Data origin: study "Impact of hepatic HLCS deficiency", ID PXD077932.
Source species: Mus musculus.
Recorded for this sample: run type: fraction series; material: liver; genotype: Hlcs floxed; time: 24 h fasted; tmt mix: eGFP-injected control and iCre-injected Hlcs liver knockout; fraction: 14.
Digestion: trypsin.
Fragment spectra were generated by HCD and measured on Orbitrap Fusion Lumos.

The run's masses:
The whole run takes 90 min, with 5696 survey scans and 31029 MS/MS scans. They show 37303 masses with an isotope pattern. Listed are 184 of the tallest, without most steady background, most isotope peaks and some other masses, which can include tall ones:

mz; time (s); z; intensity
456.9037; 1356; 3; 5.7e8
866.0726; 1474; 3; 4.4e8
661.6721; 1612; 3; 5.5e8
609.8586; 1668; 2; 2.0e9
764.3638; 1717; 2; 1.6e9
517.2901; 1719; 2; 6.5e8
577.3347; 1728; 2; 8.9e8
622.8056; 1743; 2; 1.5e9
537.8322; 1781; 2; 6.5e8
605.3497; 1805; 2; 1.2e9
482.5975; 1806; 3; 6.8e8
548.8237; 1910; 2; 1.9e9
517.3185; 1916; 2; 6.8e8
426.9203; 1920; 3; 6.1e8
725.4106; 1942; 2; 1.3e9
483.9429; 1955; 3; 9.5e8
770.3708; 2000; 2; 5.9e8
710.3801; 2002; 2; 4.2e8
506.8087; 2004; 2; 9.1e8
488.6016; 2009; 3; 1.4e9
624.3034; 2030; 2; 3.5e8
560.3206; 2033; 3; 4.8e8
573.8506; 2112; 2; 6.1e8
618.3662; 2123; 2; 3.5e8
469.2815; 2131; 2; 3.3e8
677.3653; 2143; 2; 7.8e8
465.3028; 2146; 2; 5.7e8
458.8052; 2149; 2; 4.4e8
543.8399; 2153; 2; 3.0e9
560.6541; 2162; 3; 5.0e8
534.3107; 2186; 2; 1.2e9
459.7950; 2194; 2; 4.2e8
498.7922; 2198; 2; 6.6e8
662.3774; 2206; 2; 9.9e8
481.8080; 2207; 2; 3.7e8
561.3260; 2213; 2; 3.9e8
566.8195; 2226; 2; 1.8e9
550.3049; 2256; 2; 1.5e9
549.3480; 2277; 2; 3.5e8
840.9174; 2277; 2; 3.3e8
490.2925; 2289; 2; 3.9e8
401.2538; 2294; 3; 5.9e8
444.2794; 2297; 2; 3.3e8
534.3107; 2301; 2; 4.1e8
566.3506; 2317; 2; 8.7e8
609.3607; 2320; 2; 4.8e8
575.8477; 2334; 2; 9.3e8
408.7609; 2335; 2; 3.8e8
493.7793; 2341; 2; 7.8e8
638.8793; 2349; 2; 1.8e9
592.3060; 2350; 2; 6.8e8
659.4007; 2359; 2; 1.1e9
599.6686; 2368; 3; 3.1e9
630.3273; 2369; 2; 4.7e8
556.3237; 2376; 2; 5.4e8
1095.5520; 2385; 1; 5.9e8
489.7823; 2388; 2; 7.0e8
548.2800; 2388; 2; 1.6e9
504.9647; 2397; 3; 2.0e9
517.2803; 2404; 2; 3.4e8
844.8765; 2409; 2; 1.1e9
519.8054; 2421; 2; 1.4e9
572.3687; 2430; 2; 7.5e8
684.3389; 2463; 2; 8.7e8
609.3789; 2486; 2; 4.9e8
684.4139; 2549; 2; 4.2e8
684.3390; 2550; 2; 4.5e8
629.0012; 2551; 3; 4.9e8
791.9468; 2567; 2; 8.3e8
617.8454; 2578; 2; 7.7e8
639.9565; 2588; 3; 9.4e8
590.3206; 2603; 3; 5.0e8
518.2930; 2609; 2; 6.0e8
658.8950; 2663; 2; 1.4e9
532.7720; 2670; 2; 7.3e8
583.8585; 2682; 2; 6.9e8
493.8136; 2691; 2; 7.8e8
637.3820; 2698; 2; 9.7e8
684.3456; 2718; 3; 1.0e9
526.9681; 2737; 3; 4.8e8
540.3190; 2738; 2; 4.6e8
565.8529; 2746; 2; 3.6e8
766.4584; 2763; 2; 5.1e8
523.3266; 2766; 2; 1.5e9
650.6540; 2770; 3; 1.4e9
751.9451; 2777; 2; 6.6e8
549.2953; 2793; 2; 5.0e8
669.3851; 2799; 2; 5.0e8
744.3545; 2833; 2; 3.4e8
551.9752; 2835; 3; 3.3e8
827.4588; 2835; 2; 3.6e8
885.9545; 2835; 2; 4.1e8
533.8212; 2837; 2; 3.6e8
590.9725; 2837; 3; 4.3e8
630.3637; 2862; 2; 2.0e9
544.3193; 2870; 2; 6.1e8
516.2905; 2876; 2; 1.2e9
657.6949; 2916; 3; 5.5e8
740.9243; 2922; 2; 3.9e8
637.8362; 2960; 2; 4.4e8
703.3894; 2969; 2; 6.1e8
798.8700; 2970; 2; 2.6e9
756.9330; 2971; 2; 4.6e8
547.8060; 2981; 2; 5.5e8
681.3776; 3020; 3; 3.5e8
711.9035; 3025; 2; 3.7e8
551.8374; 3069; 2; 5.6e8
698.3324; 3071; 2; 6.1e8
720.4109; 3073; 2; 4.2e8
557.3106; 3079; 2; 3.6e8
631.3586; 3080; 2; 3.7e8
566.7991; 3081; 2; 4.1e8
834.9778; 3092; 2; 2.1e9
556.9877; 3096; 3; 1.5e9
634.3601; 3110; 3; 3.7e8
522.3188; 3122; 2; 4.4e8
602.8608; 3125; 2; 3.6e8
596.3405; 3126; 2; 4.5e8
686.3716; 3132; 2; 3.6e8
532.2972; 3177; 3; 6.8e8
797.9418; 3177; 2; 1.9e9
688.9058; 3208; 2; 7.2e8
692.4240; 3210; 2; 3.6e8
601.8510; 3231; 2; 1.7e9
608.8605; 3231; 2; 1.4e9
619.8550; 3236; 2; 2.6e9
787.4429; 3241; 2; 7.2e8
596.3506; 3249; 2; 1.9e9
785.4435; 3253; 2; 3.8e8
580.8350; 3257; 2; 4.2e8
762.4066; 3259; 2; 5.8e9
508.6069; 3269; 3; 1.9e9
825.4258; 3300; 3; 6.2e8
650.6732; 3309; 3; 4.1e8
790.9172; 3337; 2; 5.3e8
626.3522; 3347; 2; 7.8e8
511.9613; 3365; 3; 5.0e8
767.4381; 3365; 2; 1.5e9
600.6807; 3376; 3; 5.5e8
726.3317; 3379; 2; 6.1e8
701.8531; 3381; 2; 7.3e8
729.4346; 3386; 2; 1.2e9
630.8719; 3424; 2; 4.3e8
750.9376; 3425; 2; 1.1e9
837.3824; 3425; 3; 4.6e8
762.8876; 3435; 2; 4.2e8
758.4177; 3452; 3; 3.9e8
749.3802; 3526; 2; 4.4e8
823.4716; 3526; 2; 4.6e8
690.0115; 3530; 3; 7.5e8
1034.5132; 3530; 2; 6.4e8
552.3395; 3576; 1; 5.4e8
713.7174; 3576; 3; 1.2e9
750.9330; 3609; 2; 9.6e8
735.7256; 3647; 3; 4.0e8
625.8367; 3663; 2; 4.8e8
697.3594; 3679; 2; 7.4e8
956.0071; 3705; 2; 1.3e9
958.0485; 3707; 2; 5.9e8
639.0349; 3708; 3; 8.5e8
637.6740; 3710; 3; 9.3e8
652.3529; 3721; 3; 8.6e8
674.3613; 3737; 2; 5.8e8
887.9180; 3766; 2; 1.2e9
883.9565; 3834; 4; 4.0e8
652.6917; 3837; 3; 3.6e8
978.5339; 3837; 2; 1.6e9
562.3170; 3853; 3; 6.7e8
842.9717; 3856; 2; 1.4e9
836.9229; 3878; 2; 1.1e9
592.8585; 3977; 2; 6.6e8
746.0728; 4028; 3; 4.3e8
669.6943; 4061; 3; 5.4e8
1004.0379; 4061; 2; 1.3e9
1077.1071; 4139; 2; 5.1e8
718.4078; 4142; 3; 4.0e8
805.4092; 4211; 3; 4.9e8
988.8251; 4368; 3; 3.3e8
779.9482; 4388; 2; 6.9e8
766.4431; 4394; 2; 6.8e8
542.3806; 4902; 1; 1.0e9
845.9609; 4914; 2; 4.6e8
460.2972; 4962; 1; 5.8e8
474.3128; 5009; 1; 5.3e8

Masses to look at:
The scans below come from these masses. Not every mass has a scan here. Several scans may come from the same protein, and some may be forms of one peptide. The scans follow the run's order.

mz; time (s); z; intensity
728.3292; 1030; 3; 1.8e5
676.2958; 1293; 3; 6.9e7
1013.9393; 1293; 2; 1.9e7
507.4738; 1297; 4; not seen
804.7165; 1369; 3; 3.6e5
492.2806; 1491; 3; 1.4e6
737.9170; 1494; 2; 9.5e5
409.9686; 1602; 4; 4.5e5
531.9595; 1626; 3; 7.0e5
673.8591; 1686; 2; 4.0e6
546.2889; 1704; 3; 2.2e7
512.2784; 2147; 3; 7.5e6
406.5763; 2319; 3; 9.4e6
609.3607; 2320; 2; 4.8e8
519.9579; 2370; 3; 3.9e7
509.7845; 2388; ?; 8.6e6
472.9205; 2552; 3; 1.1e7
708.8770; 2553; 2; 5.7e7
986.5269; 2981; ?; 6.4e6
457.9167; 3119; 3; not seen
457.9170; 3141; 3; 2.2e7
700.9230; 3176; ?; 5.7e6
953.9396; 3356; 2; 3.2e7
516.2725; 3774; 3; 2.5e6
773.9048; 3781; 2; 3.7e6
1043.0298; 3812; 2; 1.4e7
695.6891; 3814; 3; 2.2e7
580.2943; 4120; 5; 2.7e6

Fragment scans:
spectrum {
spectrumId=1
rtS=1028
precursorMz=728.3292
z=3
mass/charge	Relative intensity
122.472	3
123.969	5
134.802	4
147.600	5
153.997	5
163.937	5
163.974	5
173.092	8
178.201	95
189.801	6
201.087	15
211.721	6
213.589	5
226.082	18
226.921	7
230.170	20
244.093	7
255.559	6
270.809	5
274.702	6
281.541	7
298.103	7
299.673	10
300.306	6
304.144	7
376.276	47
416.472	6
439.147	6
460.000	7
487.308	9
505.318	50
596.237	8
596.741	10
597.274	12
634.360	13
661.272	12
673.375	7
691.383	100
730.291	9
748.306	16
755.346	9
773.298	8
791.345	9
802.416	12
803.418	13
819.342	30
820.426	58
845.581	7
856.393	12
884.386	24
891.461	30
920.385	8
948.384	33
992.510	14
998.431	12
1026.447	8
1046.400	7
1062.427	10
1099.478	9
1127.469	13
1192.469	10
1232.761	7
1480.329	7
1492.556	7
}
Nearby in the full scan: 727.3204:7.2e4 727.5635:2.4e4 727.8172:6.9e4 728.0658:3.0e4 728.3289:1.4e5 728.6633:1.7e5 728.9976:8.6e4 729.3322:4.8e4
Peaks accounted for:
173.092,internal TA
201.087,internal AE
226.082,internal EN-H2O
230.170,whole tag
244.093,internal EN
304.144,b2
376.276,y1
487.308,y2-H2O
505.318,y2
596.237,b10++
596.741,b10++ isotope
597.274,b5-CH4SO
634.360,y3
661.272,b5
673.375,y4-H2O
691.383,y4
730.291,b6-H2O
748.306,b6
755.346,b7-CH4SO
791.345,a7
802.416,y5-H2O
819.342,b7
820.426,y5
884.386,b8-CH4SO
891.461,y6
920.385,a8
948.384,b8
992.510,y7
998.431,b9-CH4SO
1062.427,b9
1127.469,b10-CH4SO
Call: RM(ox)QNDSAENETAEGEEK(tmt)
ID confidence: very high
Not ruled out: nothing close
Protein: Caldesmon 1 (Cald1, E9QA15)

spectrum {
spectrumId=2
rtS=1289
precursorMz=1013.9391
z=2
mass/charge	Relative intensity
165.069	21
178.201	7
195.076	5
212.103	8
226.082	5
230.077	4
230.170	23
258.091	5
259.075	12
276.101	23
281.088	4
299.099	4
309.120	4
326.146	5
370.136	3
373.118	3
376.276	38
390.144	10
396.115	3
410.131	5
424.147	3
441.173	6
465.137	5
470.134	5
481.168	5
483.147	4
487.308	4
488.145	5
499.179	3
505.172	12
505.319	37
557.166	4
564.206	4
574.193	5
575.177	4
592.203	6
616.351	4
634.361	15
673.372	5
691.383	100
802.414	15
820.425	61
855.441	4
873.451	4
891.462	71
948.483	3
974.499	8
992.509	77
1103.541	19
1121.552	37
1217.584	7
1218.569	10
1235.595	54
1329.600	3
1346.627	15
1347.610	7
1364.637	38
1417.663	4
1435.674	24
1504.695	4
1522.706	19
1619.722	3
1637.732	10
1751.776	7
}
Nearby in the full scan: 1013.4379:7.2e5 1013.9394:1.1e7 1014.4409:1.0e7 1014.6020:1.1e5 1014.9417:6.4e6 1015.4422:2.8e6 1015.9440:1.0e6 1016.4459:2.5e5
Relative to scan 1, this peptide measures about 156.10 Da lighter. The peaks in common include that scan's y1, y2, y3, y4, y5, y6 and y7. Moved by the same mass: scan 1's b5 to 505.172 (b4 here), b6 to 592.203 (b5 here).
Peaks accounted for:
212.103,b2-CH4SO
230.077,internal ND
230.170,whole tag
258.091,b2-H2O
259.075,b2-NH3
276.101,b2
326.146,b3-CH4SO
373.118,b3-NH3
376.276,y1
390.144,b3
441.173,b4-CH4SO
487.308,y2-H2O
488.145,b4-NH3
505.172,b4
505.319,y2
564.206,a5
574.193,b5-H2O
575.177,b5-NH3
592.203,b5
616.351,y3-H2O
634.361,y3
673.372,y4-H2O
691.383,y4
802.414,y5-H2O
820.425,y5
873.451,y6-H2O
891.462,y6
974.499,y7-H2O
992.509,y7
1103.541,y8-H2O
1121.552,y8
1217.584,y9-H2O
1218.569,y9-NH3
1235.595,y9
1346.627,y10-H2O
1347.610,y10-NH3
1364.637,y10
1417.663,y11-H2O
1435.674,y11
1504.695,y12-H2O
1522.706,y12
1619.722,y13-H2O
1637.732,y13
1751.776,y14
Call: M(ox)QNDSAENETAEGEEK(tmt)
ID confidence: very high
Not ruled out: nothing close
Protein: Caldesmon 1 (Cald1, E9QA15)

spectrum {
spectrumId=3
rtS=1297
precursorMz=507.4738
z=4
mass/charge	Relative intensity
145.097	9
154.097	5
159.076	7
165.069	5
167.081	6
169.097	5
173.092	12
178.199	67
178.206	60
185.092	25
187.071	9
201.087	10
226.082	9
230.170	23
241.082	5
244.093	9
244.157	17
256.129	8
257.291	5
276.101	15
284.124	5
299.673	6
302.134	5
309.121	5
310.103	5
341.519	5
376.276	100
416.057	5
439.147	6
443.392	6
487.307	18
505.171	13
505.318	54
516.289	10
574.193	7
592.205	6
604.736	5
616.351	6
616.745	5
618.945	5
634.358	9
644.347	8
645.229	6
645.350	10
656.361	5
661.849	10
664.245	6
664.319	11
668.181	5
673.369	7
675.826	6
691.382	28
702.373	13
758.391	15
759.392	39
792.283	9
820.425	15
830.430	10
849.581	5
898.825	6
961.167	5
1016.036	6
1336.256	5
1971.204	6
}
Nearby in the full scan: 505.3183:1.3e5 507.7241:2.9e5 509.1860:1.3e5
Same neutral mass as scan 2, at another charge and at about the same time. The peaks in common include that scan's b2, b4, b5, y1, y2, y3, y4 and y5.
Peaks accounted for:
230.170,whole tag
244.157,y2-H2O++
276.101,b2
284.124,internal ETA-H2O
302.134,internal ETA
376.276,y1
487.307,y2-H2O
505.171,b4
505.318,y2
574.193,b5-H2O
592.205,b5
616.351,y3-H2O
634.358,y3
645.229,b6-H2O
673.369,y4-H2O
691.382,y4
792.283,b7
820.425,y5
Call: M(ox)QNDSAENETAEGEEK(tmt)
ID confidence: very high
Not ruled out: nothing close
Protein: Caldesmon 1 (Cald1, E9QA15)

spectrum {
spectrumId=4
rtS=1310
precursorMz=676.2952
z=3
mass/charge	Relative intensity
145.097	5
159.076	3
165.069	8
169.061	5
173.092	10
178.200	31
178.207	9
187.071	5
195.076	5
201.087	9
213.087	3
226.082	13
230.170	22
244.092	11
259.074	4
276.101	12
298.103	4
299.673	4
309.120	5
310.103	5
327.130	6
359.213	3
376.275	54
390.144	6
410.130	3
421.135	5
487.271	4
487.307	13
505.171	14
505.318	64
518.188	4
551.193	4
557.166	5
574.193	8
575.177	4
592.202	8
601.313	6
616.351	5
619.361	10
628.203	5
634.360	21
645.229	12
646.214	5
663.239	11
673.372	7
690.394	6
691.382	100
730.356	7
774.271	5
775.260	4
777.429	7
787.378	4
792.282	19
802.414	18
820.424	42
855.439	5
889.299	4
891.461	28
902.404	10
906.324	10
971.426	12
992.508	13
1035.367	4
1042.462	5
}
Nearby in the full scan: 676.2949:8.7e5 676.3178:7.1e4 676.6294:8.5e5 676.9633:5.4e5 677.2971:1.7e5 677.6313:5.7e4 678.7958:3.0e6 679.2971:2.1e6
The same neutral mass as scan 2, in a different charge state and at about the same time. The peaks in common include scan 2's b5, y1, y2, y3, y4, y5, y6 and y7.
Peaks accounted for:
145.097,internal TA-CO
159.076,internal SA
169.061,internal EG-H2O
173.092,internal TA
187.071,internal EG
201.087,internal AE
226.082,internal EN-H2O
230.170,whole tag
244.092,internal EN
259.074,b2-NH3
276.101,b2
376.275,y1
390.144,b3
487.307,y2-H2O
505.171,b4
505.318,y2
574.193,b5-H2O
575.177,b5-NH3
592.202,b5
616.351,y3-H2O
634.360,y3
645.229,b6-H2O
646.214,b6-NH3
663.239,b6
673.372,y4-H2O
691.382,y4
774.271,b7-H2O
775.260,b7-NH3
792.282,b7
802.414,y5-H2O
820.424,y5
889.299,b8-NH3
891.461,y6
906.324,b8
992.508,y7
1035.367,b9
Call: M(ox)QNDSAENETAEGEEK(tmt)
ID confidence: very high
Not ruled out: nothing close
Protein: Caldesmon 1 (Cald1, E9QA15)

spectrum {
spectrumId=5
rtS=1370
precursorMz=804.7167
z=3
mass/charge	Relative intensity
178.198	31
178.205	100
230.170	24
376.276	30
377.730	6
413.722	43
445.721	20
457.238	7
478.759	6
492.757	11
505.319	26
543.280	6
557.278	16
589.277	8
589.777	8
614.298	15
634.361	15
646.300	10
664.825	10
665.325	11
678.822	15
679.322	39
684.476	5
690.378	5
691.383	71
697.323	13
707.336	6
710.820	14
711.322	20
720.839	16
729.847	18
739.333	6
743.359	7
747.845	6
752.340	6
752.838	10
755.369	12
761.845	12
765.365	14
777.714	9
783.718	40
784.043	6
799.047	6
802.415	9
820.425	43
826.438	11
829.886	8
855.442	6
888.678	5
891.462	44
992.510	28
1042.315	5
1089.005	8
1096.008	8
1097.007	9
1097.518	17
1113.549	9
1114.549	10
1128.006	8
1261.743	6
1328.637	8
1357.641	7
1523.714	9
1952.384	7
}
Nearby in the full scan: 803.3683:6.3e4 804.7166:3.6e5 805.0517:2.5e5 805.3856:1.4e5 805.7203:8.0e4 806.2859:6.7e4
Compared with scan 1, the neutral mass is about 229.16 Da heavier. The peaks in common include that scan's y1, y2, y3, y4, y5, y6 and y7. Moved by the same mass, divided by the ion's charge: that scan's b10++ to 710.820.
Peaks accounted for:
230.170,whole tag
376.276,y1
445.721,b5++
505.319,y2
589.277,b8++
589.777,b8++ isotope
634.361,y3
646.300,b9++
691.383,y4
710.820,b10++
711.322,b10++ isotope
752.340,b11-H2O++
752.838,b11-NH3++
799.047,p-NH3+++
802.415,y5-H2O
820.425,y5
826.438,b5-CH4SO
891.462,y6
992.510,y7
1113.549,b8-CH4SO
1114.549,b8-CH4SO isotope
Call: (tmt)-RM(ox)QNDSAENETAEGEEK(tmt)
ID confidence: very high
Not ruled out: nothing close
Protein: Caldesmon 1 (Cald1, E9QA15)

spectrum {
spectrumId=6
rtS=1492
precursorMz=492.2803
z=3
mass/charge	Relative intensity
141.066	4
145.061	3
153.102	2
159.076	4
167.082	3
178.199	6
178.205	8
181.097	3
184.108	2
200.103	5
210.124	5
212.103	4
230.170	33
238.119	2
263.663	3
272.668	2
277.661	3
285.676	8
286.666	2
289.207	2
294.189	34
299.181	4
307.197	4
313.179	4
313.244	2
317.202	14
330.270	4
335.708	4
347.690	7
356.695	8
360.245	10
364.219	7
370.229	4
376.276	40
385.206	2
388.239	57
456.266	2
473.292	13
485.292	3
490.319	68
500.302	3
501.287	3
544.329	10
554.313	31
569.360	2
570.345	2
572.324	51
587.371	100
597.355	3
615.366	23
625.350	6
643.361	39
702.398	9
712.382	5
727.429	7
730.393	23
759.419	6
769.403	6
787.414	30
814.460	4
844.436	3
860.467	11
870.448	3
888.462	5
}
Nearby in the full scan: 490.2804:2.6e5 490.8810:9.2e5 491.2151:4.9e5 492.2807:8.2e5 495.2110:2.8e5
Peaks accounted for:
141.066,internal SA-H2O
145.061,internal SG
159.076,internal SA
184.108,internal PN-CO
212.103,internal PN
230.170,whole tag
285.676,y3-NH3++
289.207,a1
294.189,y3++
317.202,b1
335.708,y4-H2O++
360.245,a2
364.219,y5-H2O++
370.229,b2-H2O
376.276,y1
388.239,b2
473.292,y2-NH3
485.292,b3
490.319,y2
544.329,a4
554.313,b4-H2O
569.360,y3-H2O
570.345,y3-NH3
572.324,b4
587.371,y3
615.366,a5
625.350,b5-H2O
643.361,b5
702.398,a6
712.382,b6-H2O
727.429,y5-H2O
730.393,b6
759.419,a7
769.403,b7-H2O
787.414,b7
814.460,y6-H2O
860.467,a8
870.448,b8-H2O
888.462,b8
Call: (tmt)-SAPSASGTPNK(tmt)
ID confidence: very high
Not ruled out: nothing close
Protein: Caldesmon 1 (Cald1, E9QA15)

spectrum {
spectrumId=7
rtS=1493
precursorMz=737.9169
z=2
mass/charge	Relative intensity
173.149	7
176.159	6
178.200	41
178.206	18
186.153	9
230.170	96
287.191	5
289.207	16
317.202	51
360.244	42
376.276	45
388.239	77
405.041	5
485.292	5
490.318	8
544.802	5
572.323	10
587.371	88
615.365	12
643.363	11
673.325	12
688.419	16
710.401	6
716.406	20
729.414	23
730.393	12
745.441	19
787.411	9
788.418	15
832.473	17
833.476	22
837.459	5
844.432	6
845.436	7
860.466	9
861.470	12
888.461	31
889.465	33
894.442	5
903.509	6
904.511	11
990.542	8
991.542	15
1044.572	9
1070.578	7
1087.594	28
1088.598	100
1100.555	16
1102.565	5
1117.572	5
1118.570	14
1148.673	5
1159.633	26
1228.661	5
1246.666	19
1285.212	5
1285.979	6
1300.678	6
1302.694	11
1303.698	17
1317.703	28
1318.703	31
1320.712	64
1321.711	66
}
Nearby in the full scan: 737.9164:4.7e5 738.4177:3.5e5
The same neutral mass as scan 6, in a different charge state and at about the same time. Shared peaks include that scan's b4, b5, b6, b7, b8, y1, y2 and y3.
Peaks accounted for:
230.170,whole tag
289.207,a1
317.202,b1
360.244,a2
376.276,y1
388.239,b2
485.292,b3
490.318,y2
572.323,b4
587.371,y3
615.365,a5
643.363,b5
688.419,y4
730.393,b6
745.441,y5
787.411,b7
832.473,y6
860.466,a8
888.461,b8
889.465,b8 isotope
903.509,y7
990.542,y8
1087.594,y9
Call: (tmt)-SAPSASGTPNK(tmt)
ID confidence: very high
Not ruled out: nothing close
Protein: Caldesmon 1 (Cald1, E9QA15)

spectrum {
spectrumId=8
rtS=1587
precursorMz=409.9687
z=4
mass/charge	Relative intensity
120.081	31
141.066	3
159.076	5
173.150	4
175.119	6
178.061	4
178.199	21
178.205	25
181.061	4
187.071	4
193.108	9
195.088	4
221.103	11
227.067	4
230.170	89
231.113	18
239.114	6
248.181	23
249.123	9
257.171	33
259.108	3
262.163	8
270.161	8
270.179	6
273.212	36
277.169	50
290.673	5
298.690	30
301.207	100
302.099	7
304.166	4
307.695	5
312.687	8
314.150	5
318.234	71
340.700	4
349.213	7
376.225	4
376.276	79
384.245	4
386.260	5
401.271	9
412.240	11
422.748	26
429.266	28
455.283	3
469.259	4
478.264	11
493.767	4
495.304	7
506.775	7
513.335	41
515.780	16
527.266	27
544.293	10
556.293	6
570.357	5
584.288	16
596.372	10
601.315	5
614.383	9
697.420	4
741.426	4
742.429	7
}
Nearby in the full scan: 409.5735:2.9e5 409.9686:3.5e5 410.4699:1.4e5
Peaks accounted for:
120.081,imm F
159.076,internal GE-CO
187.071,internal GE
221.103,internal TH-H2O
230.170,whole tag
239.114,internal TH
257.171,y2++
273.212,a1
298.690,y3-H2O++
301.207,b1
307.695,y3++
376.276,y1
401.271,a2
412.240,b2-NH3
429.266,b2
513.335,y2
596.372,y3-H2O
614.383,y3
697.420,y4-CH4SO
Call: (tmt)-AQNGEFM(ox)THK(tmt)
ID confidence: high
Not ruled out: nothing close
Protein: Caldesmon 1 (Cald1, E9QA15)

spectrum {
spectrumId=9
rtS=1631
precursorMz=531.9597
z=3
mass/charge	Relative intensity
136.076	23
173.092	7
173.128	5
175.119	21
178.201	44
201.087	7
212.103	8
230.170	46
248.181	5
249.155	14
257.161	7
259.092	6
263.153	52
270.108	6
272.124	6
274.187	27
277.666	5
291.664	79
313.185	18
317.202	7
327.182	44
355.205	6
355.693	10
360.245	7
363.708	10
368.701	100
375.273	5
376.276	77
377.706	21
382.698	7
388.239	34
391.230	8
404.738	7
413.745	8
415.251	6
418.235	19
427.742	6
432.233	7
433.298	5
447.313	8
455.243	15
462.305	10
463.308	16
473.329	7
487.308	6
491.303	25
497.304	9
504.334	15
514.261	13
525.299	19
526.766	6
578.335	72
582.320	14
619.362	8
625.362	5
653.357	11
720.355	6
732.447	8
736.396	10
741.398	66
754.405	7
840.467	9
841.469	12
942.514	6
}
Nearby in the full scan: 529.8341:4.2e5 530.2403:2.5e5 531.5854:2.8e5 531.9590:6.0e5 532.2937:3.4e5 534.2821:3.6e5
Peaks accounted for:
136.076,imm Y
173.092,internal AT
230.170,whole tag
263.153,b3++
291.664,b4++
317.202,b1
327.182,b5++
360.245,a2
368.701,b6-H2O++
376.276,y1
377.706,b6++
388.239,b2
418.235,b7-H2O++
491.303,y2
497.304,a3
525.299,b3
578.335,y3
582.320,b4
625.362,a5
653.357,b5
736.396,b6-H2O
741.398,y4
754.405,b6
840.467,y5
Call: (tmt)-SAHGATVYSDK(tmt)
ID confidence: very high
Not ruled out: nothing close
Protein: Leucine-zipper-like transcriptional regulator 1 (Lztr1, Q9CQ33)

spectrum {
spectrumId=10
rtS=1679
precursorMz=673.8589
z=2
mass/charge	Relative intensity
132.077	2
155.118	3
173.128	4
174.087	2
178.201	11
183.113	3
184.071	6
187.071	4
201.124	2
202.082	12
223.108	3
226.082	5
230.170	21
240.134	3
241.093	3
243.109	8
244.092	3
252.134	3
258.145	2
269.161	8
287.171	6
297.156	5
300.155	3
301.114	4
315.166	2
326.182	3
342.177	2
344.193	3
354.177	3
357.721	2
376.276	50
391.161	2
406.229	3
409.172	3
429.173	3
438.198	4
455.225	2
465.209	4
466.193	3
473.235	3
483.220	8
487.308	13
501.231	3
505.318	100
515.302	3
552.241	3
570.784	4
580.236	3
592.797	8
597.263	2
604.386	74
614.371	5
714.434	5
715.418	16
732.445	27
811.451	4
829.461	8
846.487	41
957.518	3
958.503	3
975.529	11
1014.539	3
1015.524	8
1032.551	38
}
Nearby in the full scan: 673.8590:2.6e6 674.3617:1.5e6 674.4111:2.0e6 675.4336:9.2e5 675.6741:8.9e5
Peaks accounted for:
173.128,internal SL-CO
174.087,a3
183.113,internal SL-H2O
184.071,b3-H2O
187.071,internal GE
201.124,internal SL
202.082,b3
226.082,internal EN-H2O
230.170,whole tag
240.134,internal GSL-H2O
243.109,internal NQ
244.092,internal EN
258.145,internal GSL
287.171,a4
297.156,b4-H2O
300.155,internal LGE
301.114,internal GEN
315.166,b4
342.177,internal NQV
354.177,b5-H2O
376.276,y1
429.173,internal GENQ
473.235,a6
483.220,b6-H2O
487.308,y2-H2O
501.231,b6
505.318,y2
597.263,b7-H2O
604.386,y3
714.434,y4-H2O
715.418,y4-NH3
732.445,y4
829.461,y5-NH3
846.487,y5
957.518,y6-H2O
958.503,y6-NH3
975.529,y6
1014.539,y7-H2O
1015.524,y7-NH3
1032.551,y7
Call: GGSLGENQVEK(tmt)
ID confidence: very high
Not ruled out: nothing close
Protein: Caldesmon 1 (Cald1, E9QA15)

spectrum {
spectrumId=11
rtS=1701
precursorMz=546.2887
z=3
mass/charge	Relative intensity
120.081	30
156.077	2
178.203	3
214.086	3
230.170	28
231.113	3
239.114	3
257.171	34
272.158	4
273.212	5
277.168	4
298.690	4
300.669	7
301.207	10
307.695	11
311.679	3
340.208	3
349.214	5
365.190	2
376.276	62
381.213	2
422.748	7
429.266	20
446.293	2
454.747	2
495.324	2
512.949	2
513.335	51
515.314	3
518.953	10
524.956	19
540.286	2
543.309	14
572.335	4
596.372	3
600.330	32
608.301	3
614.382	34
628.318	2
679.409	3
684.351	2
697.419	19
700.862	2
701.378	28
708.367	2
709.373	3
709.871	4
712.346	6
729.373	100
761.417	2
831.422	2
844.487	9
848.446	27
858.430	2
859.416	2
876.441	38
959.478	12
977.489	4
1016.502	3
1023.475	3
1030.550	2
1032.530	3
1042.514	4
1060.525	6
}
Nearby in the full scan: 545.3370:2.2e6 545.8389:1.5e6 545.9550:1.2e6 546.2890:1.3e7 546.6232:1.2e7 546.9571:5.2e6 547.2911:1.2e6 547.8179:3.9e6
The same neutral mass as scan 8, at another charge, but 2 min later. The peaks in common include that scan's b1, b2, y1, y2, y2++, y3 and y3++.
Peaks accounted for:
120.081,imm F
230.170,whole tag
239.114,internal TH
257.171,y2++
273.212,a1
298.690,y3-H2O++
301.207,b1
307.695,y3++
349.214,y4-CH4SO++
376.276,y1
381.213,y4++
422.748,y5-CH4SO++
429.266,b2
454.747,y5++
495.324,y2-H2O
513.335,y2
515.314,a3
524.956,p-CH4SO+++
540.286,p-H2O+++
543.309,b3
572.335,a4
596.372,y3-H2O
600.330,b4
614.382,y3
697.419,y4-CH4SO
701.378,a5
712.346,b5-NH3
729.373,b5
761.417,y4
844.487,y5-CH4SO
848.446,a6
858.430,b6-H2O
859.416,b6-NH3
876.441,b6
959.478,b7-CH4SO
1023.475,b7
1030.550,y7-CH4SO
1060.525,b8-CH4SO
Call: (tmt)-AQNGEFM(ox)THK(tmt)
ID confidence: very high
Not ruled out: nothing close
Protein: Caldesmon 1 (Cald1, E9QA15)

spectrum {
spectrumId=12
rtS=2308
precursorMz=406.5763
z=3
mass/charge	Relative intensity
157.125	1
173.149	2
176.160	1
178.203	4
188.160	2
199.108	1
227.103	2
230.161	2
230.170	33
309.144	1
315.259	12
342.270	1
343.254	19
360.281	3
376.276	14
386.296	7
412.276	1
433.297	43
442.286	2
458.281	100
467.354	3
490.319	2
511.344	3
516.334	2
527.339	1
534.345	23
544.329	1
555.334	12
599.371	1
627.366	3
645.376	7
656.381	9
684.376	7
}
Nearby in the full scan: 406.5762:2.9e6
Peaks accounted for:
199.108,internal PE-CO
227.103,internal PE
230.170,whole tag
315.259,a1
343.254,b1
376.276,y1
433.297,y2
458.281,b2
516.334,y3-H2O
527.339,a3
534.345,y3
555.334,b3
645.376,y4-H2O
656.381,a4
684.376,b4
Call: (tmt)-LDPETGK(tmt)
ID confidence: very high
Not ruled out: nothing close
Protein: Regucalcin (Rgn, Q64374)

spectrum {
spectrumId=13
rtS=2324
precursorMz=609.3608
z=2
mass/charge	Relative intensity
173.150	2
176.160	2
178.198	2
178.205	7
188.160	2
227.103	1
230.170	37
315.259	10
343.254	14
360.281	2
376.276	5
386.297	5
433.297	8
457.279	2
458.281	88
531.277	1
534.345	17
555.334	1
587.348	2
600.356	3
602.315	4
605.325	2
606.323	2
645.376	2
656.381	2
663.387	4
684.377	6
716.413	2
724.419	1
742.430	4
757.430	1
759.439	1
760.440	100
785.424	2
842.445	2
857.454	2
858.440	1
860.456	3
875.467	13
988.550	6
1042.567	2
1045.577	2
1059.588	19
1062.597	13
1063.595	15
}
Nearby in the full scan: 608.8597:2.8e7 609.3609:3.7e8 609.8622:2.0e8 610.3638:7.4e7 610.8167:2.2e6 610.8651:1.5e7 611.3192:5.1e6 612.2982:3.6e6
The same neutral mass as scan 12, at another charge and at about the same time. Shared peaks include that scan's b1, b2, b3, b4, y1, y2 and y3.
Peaks accounted for:
227.103,internal PE
230.170,whole tag
315.259,a1
343.254,b1
376.276,y1
433.297,y2
458.281,b2
534.345,y3
555.334,b3
600.356,p-H2O++
645.376,y4-H2O
656.381,a4
663.387,y4
684.377,b4
742.430,y5-H2O
757.430,a5
760.440,y5
785.424,b5
842.445,b6
857.454,y6-H2O
858.440,y6-NH3
875.467,y6
Call: (tmt)-LDPETGK(tmt)
ID confidence: very high
Not ruled out: nothing close
Protein: Regucalcin (Rgn, Q64374)

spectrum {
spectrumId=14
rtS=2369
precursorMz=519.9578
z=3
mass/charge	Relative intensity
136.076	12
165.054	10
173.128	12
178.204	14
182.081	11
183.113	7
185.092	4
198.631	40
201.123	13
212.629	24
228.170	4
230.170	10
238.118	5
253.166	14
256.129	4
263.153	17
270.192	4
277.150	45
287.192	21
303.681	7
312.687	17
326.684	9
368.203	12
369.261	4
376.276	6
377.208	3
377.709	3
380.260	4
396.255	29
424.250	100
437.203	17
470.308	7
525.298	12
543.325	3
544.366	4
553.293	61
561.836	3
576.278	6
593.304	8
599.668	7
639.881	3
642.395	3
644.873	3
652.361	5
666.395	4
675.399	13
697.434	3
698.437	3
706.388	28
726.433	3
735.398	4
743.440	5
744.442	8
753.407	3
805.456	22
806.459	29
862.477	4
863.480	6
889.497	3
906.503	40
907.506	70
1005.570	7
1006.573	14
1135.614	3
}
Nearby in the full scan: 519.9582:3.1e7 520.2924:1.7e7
Peaks accounted for:
136.076,imm Y
173.128,internal VT-CO
182.081,y1
183.113,internal VT-H2O
185.092,internal PS
201.123,internal VT
212.629,b2++
230.170,whole tag
238.118,internal PSA-H2O
256.129,internal PSA
270.192,internal LR
277.150,b3++
287.192,b1
326.684,b4++
368.203,b5-H2O++
369.261,internal VLR
377.208,b5++
396.255,a2
424.250,b2
437.203,y4
470.308,internal TVLR
525.298,a3
553.293,b3
576.278,y5-NH3
593.304,y5
652.361,b4
706.388,y6
735.398,b5-H2O
753.407,b5
805.456,y7
906.503,y8
1005.570,y9
Call: (tmt)-GHEVTVLRPSAY
ID confidence: very high
Not ruled out: nothing close
Protein: UDP-glucuronosyltransferase 2B17 (Ugt2b17, P17717)

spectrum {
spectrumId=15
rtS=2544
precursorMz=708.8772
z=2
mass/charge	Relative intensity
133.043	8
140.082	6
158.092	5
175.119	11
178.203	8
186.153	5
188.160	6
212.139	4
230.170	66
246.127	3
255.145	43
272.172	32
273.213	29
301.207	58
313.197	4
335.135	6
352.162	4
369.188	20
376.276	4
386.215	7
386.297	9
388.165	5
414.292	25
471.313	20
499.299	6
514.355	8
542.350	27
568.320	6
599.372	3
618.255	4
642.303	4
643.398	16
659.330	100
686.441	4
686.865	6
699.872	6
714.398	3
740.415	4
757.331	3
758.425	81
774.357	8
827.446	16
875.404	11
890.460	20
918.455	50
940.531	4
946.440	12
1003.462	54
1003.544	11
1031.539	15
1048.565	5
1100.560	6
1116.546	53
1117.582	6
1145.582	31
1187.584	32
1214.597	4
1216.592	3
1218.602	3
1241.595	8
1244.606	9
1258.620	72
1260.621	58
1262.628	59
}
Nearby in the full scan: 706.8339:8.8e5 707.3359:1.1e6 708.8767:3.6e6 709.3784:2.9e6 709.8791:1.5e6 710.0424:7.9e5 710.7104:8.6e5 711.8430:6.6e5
Peaks accounted for:
133.043,imm C(cam)
158.092,y1-NH3
175.119,y1
230.170,whole tag
255.145,y2-NH3
272.172,y2
273.213,a1
301.207,b1
369.188,y3-NH3
386.215,y3
386.297,a2
388.165,internal C(cam)LN
414.292,b2
471.313,b3
499.299,y4
514.355,a4
542.350,b4
642.303,y5-NH3
643.398,b5
659.330,y5
699.872,p-H2O++
740.415,b6-H2O
757.331,y6-NH3
758.425,b6
774.357,y6
875.404,y7
890.460,a7
918.455,b7
946.440,y8
1003.462,y9
1003.544,a8
1031.539,b8
1116.546,y10
1117.582,a9
1145.582,b9
Call: (tmt)-ALGATDC(cam)LNPR
ID confidence: very high
Not ruled out: nothing close
Protein: All-trans-retinol dehydrogenase [NAD(+)] ADH4 (Adh4, Q9QYY9)

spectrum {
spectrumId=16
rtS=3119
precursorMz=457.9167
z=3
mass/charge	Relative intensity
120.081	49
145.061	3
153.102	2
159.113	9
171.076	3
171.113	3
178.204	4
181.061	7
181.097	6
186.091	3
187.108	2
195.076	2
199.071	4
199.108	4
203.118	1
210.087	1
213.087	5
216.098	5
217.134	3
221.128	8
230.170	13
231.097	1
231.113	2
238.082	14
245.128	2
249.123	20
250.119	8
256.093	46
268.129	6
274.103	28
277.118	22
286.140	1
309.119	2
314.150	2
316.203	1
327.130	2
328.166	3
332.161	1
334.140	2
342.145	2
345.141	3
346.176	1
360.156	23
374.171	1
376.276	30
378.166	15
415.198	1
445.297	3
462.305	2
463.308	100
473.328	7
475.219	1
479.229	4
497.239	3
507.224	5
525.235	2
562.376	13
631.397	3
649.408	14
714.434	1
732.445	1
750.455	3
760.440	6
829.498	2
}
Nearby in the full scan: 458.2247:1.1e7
Peaks accounted for:
120.081,imm F
159.113,internal SV-CO
171.113,internal PT-CO
181.097,internal PT-H2O
187.108,internal SV
199.108,internal PT
213.087,internal ET-H2O
217.134,internal FP-CO
230.170,whole tag
231.097,internal ET
245.128,internal FP
249.123,a2
268.129,internal PTS-H2O
277.118,b2
286.140,internal PTS
316.203,y4-H2O++
328.166,internal TFP-H2O
346.176,internal TFP
360.156,b3-H2O
376.276,y1
378.166,b3
445.297,y2-H2O
463.308,y2
475.219,internal ETFP
497.239,a4
507.224,b4-H2O
525.235,b4
562.376,y3
631.397,y4-H2O
649.408,y4
732.445,y5-H2O
750.455,y5
829.498,y6-H2O
Call: FETFPTSVSK(tmt)
ID confidence: very high
Not ruled out: nothing close
Protein: UDP-glucuronosyltransferase 2B17 (Ugt2b17, P17717)

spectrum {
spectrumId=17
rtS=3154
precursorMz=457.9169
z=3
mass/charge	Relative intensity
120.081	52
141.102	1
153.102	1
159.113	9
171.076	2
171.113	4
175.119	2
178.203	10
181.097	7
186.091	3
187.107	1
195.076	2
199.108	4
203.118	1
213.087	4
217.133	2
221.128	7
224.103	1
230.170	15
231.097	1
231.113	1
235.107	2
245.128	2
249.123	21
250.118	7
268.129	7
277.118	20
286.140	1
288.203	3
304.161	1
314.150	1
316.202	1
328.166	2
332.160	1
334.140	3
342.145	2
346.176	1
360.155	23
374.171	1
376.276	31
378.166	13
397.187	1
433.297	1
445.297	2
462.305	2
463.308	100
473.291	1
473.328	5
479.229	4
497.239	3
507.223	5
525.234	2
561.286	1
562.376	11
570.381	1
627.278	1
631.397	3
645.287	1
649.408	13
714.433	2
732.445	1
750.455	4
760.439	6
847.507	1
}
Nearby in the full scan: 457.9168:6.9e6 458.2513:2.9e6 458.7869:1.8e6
Same precursor as scan 16. Shared peaks include scan 16's b2, b3, b4, y1, y2, y3, y4 and y5.
Peaks accounted for:
120.081,imm F
159.113,internal SV-CO
171.113,internal PT-CO
181.097,internal PT-H2O
187.107,internal SV
199.108,internal PT
213.087,internal ET-H2O
217.133,internal FP-CO
230.170,whole tag
231.097,internal ET
245.128,internal FP
249.123,a2
268.129,internal PTS-H2O
277.118,b2
286.140,internal PTS
316.202,y4-H2O++
328.166,internal TFP-H2O
346.176,internal TFP
360.155,b3-H2O
376.276,y1
378.166,b3
445.297,y2-H2O
463.308,y2
497.239,a4
507.223,b4-H2O
525.234,b4
562.376,y3
631.397,y4-H2O
649.408,y4
732.445,y5-H2O
750.455,y5
847.507,y6
Call: FETFPTSVSK(tmt)
ID confidence: very high
Not ruled out: nothing close
Protein: UDP-glucuronosyltransferase 2B17 (Ugt2b17, P17717)

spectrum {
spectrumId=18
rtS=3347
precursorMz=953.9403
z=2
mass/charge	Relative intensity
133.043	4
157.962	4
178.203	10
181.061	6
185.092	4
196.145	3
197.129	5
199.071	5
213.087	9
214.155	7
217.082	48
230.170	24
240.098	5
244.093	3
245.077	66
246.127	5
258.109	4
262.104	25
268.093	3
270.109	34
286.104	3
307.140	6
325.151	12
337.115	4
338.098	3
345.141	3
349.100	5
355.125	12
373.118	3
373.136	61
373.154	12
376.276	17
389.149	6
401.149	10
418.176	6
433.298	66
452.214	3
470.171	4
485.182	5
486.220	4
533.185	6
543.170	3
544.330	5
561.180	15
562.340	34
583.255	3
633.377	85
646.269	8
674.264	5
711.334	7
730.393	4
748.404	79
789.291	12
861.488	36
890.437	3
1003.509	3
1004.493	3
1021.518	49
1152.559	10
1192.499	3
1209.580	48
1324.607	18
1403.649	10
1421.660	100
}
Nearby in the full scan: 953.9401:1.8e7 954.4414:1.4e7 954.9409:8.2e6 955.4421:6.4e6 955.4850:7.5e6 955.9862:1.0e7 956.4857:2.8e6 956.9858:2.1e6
Peaks accounted for:
133.043,imm C(cam)
185.092,internal PD-CO
213.087,internal PD
217.082,a2
230.170,whole tag
240.098,internal EQ-H2O
245.077,b2
258.109,internal EQ
270.109,internal PDG
345.141,a3
349.100,internal GMC(cam)
355.125,b3-H2O
373.136,b3
376.276,y1
389.149,internal C(cam)ID
401.149,internal PDGM
433.298,y2
486.220,b4
544.330,y3-H2O
561.180,internal PDGMC(cam)
562.340,y3
633.377,y4
674.264,internal PDGMC(cam)I
711.334,y11++
730.393,y5-H2O
748.404,y5
861.488,y6
1003.509,y7-H2O
1004.493,y7-NH3
1021.518,y7
1152.559,y8
1209.580,y9
1324.607,y10
1403.649,y11-H2O
1421.660,y11
Call: DEQIPDGMC(cam)IDAEGK(tmt)
ID confidence: very high
Not ruled out: nothing close
Protein: Regucalcin (Rgn, Q64374)

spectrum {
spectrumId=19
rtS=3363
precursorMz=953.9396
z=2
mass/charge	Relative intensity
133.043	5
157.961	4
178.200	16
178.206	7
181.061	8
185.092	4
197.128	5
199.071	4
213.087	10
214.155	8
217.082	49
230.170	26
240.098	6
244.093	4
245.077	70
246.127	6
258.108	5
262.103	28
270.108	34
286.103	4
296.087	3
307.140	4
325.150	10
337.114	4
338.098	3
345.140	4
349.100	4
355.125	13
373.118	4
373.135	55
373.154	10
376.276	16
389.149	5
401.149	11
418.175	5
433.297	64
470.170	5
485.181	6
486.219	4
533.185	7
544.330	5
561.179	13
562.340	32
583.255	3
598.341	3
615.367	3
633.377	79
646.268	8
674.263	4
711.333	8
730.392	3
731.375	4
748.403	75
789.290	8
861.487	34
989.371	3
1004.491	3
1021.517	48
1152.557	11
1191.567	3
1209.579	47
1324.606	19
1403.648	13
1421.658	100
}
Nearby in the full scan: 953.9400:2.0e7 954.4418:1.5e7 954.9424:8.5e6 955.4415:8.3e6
The same precursor as scan 18 and at about the same time. Shared peaks include that scan's y5, y6, y7, y8, y9, y10, y11 and y11++.
Peaks accounted for:
133.043,imm C(cam)
185.092,internal PD-CO
213.087,internal PD
217.082,a2
230.170,whole tag
240.098,internal EQ-H2O
245.077,b2
258.108,internal EQ
270.108,internal PDG
345.140,a3
349.100,internal GMC(cam)
355.125,b3-H2O
373.135,b3
376.276,y1
389.149,internal C(cam)ID
401.149,internal PDGM
433.297,y2
486.219,b4
544.330,y3-H2O
561.179,internal PDGMC(cam)
562.340,y3
615.367,y4-H2O
633.377,y4
674.263,internal PDGMC(cam)I
711.333,y11++
730.392,y5-H2O
731.375,y5-NH3
748.403,y5
861.487,y6
1004.491,y7-NH3
1021.517,y7
1152.557,y8
1191.567,y9-H2O
1209.579,y9
1324.606,y10
1403.648,y11-H2O
1421.658,y11
Call: DEQIPDGMC(cam)IDAEGK(tmt)
ID confidence: very high
Not ruled out: nothing close
Protein: Regucalcin (Rgn, Q64374)

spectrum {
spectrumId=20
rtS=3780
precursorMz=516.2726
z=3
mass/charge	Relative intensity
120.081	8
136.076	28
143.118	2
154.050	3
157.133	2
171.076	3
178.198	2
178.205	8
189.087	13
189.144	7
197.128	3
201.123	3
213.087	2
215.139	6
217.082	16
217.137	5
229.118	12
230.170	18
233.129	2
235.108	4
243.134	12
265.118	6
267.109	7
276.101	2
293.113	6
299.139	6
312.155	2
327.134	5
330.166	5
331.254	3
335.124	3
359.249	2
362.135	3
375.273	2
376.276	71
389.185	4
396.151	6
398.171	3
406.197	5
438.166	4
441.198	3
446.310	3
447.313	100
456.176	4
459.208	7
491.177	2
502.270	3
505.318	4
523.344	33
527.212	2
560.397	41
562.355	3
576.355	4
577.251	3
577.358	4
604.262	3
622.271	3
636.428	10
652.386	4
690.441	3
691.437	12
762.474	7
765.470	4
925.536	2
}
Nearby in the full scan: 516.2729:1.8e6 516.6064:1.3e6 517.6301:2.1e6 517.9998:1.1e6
Peaks accounted for:
136.076,imm Y
189.087,a2
215.139,internal EI-CO
217.082,b2
230.170,whole tag
235.108,internal YA
243.134,internal EI
265.118,internal EY-CO
293.113,internal EY
299.139,internal YY-CO
312.155,b3-H2O
327.134,internal YY
330.166,b3
359.249,y1-NH3
376.276,y1
398.171,internal YYA
406.197,internal IEY
438.166,internal EYY-H2O
441.198,b4-H2O
447.313,y2
456.176,internal EYY
459.208,b4
527.212,internal EYYA
560.397,y3
604.262,b5-H2O
622.271,b5
691.437,y4
762.474,y5
925.536,y6
Call: SEIEYYAMLAK(tmt)
ID confidence: very high
Not ruled out: nothing close
Protein: Large ribosomal subunit protein eL30 (Rpl30, P62889)

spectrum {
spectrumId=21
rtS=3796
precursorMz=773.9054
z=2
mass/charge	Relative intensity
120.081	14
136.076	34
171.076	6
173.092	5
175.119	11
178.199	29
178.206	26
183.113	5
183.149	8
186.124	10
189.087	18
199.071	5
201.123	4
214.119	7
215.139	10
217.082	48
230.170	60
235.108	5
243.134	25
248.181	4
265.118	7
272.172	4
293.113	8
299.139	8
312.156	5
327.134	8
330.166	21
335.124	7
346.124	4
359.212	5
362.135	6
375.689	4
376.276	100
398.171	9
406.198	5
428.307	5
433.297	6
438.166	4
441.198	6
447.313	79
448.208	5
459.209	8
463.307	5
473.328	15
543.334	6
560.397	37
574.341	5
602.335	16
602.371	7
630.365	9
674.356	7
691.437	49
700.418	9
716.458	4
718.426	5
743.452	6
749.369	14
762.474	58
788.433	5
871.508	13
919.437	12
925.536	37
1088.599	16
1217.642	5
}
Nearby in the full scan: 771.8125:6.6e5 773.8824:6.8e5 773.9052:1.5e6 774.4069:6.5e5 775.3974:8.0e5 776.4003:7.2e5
Same neutral mass as scan 20, in a different charge state and at about the same time. Recurring here: that scan's b3, b4, y1, y2, y3, y4, y5 and y6.
Peaks accounted for:
136.076,imm Y
189.087,a2
199.071,b2-H2O
215.139,internal EI-CO
217.082,b2
230.170,whole tag
235.108,internal YA
243.134,internal EI
265.118,internal EY-CO
293.113,internal EY
299.139,internal YY-CO
312.156,b3-H2O
327.134,internal YY
330.166,b3
376.276,y1
398.171,internal YYA
406.198,internal IEY
441.198,b4-H2O
447.313,y2
459.209,b4
560.397,y3
691.437,y4
762.474,y5
925.536,y6
1088.599,y7
1217.642,y8
Call: SEIEYYAMLAK(tmt)
ID confidence: very high
Not ruled out: nothing close
Protein: Large ribosomal subunit protein eL30 (Rpl30, P62889)

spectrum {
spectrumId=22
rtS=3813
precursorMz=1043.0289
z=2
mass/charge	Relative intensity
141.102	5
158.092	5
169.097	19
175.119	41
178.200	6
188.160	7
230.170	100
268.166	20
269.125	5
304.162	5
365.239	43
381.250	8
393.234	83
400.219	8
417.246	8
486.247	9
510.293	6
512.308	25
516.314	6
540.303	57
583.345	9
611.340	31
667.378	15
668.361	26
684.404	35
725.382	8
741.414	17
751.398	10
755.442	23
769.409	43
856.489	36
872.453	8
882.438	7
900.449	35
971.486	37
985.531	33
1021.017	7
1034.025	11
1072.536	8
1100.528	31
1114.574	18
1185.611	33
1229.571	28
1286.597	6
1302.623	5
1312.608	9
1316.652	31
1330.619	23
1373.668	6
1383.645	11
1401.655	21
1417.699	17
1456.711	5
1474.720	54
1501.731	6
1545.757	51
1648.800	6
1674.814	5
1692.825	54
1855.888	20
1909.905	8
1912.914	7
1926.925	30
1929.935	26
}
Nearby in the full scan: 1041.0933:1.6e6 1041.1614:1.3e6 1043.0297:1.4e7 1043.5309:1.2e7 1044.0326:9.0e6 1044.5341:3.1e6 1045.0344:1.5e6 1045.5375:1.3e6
Peaks accounted for:
141.102,internal AP-CO
158.092,y1-NH3
169.097,internal AP
175.119,y1
230.170,whole tag
268.166,internal PAV
304.162,y2
365.239,a1
381.250,internal PAVL
393.234,b1
400.219,y3-NH3
417.246,y3
510.293,internal PAVLE
512.308,a2
516.314,y4
540.303,b2
583.345,a3
611.340,b3
667.378,y6-NH3
668.361,b4
684.404,y6
741.414,a5
751.398,b5-H2O
755.442,y7
769.409,b5
856.489,y8
872.453,a6
882.438,b6-H2O
900.449,b6
971.486,b7
985.531,y9
1034.025,p-H2O++
1072.536,a8
1100.528,b8
1114.574,y10
1185.611,y11
1229.571,b9
1302.623,a10
1312.608,b10-H2O
1316.652,y12
1330.619,b10
1373.668,a11
1383.645,b11-H2O
1401.655,b11
1417.699,y13
1456.711,y14-H2O
1474.720,y14
1545.757,y15
1674.814,y16-H2O
1692.825,y16
Call: (tmt)-YFAGTMAEETAPAVLER
ID confidence: very high
Not ruled out: nothing close
Protein: Regucalcin (Rgn, Q64374)

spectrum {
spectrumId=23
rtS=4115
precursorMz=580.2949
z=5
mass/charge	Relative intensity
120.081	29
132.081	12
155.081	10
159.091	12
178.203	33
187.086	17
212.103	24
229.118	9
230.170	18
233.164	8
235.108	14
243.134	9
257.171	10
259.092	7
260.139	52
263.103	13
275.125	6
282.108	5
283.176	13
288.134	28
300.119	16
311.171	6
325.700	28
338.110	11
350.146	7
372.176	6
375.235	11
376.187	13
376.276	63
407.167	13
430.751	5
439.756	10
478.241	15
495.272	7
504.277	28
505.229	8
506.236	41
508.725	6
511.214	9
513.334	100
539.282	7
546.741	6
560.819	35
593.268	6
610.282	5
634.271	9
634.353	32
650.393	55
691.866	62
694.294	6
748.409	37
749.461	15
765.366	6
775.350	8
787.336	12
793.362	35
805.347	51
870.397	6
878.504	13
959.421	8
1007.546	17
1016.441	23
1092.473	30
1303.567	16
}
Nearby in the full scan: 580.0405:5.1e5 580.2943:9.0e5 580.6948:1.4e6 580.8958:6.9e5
Peaks accounted for:
120.081,imm F
155.081,internal PG
159.091,imm W
212.103,internal PGG
229.118,internal LD
230.170,whole tag
235.108,internal DF-CO
243.134,internal LE
257.171,y2++
259.092,internal EE
260.139,a2
263.103,internal DF
275.125,internal HH
282.108,internal PSD-H2O
288.134,b2
300.119,internal PSD
311.171,internal PGGV
325.700,y3++
350.146,internal PDH
372.176,internal LEE
375.235,y4++
376.187,internal LDF
376.276,y1
407.167,internal PDHG
430.751,y5-H2O++
439.756,y5++
495.272,y6-H2O++
504.277,y6++
505.229,internal DFLE
506.236,internal PDHGV
511.214,internal PSDPGG
513.334,y2
539.282,internal PGGVLD
546.741,b10++
560.819,y7++
634.353,y8++
650.393,y3
691.866,y9++
694.294,b6
748.409,y10++
749.461,y4
765.366,a7
775.350,b7-H2O
793.362,b7
878.504,y5
1007.546,y6
1092.473,b10
1303.567,b13
Call: TWPDHGVPSDPGGVLDFLEEVHHK(tmt)
ID confidence: very high
Not ruled out: nothing close
Protein: Tyrosine-protein phosphatase non-receptor type 11 (Ptpn11, P35235)

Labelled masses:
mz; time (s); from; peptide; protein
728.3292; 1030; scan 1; RM(ox)QNDSAENETAEGEEK(tmt); Cald1
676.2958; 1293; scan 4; M(ox)QNDSAENETAEGEEK(tmt); Cald1
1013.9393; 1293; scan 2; M(ox)QNDSAENETAEGEEK(tmt); Cald1
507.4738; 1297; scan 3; M(ox)QNDSAENETAEGEEK(tmt); Cald1
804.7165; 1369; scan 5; (tmt)-RM(ox)QNDSAENETAEGEEK(tmt); Cald1
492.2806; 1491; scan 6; (tmt)-SAPSASGTPNK(tmt); Cald1
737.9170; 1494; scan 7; (tmt)-SAPSASGTPNK(tmt); Cald1
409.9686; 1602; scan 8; (tmt)-AQNGEFM(ox)THK(tmt); Cald1
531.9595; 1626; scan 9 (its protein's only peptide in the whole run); (tmt)-SAHGATVYSDK(tmt); Lztr1 (rests on one peptide)
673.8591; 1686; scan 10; GGSLGENQVEK(tmt); Cald1
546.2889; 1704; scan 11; (tmt)-AQNGEFM(ox)THK(tmt); Cald1
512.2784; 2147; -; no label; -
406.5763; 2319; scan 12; (tmt)-LDPETGK(tmt); Rgn
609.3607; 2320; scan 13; (tmt)-LDPETGK(tmt); Rgn
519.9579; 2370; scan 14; (tmt)-GHEVTVLRPSAY; Ugt2b17
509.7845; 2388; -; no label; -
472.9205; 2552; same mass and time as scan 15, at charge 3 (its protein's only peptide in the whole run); (tmt)-ALGATDC(cam)LNPR; Adh4 (rests on one peptide)
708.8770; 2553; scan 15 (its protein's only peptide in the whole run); (tmt)-ALGATDC(cam)LNPR; Adh4 (rests on one peptide)
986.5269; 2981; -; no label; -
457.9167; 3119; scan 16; FETFPTSVSK(tmt); Ugt2b17
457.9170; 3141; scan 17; FETFPTSVSK(tmt); Ugt2b17
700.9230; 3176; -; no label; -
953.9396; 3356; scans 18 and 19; DEQIPDGMC(cam)IDAEGK(tmt); Rgn
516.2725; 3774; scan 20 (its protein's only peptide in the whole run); SEIEYYAMLAK(tmt); Rpl30 (rests on one peptide)
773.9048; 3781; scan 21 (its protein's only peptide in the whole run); SEIEYYAMLAK(tmt); Rpl30 (rests on one peptide)
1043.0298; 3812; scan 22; (tmt)-YFAGTMAEETAPAVLER; Rgn
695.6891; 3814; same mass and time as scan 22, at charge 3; (tmt)-YFAGTMAEETAPAVLER; Rgn
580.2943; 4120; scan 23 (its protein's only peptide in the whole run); TWPDHGVPSDPGGVLDFLEEVHHK(tmt); Ptpn11 (rests on one peptide)

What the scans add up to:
- Scans 1, 2, 3, 4, 5, 6, 7, 8, 10 and 11: 5 peptides of Caldesmon 1 (Cald1, E9QA15). These scans cover residues 136-152, 198-208, 470-479 and 698-708 of its 768 residues.
- Scans 12, 13, 18, 19 and 22: 3 peptides of Regucalcin (Rgn, Q64374). These scans cover residues 113-129, 199-213 and 227-233 of its 299 residues.
- Scans 14, 16 and 17: 2 peptides of UDP-glucuronosyltransferase 2B17 (Ugt2b17, P17717). These scans cover residues 50-61 and 74-83 of its 530 residues.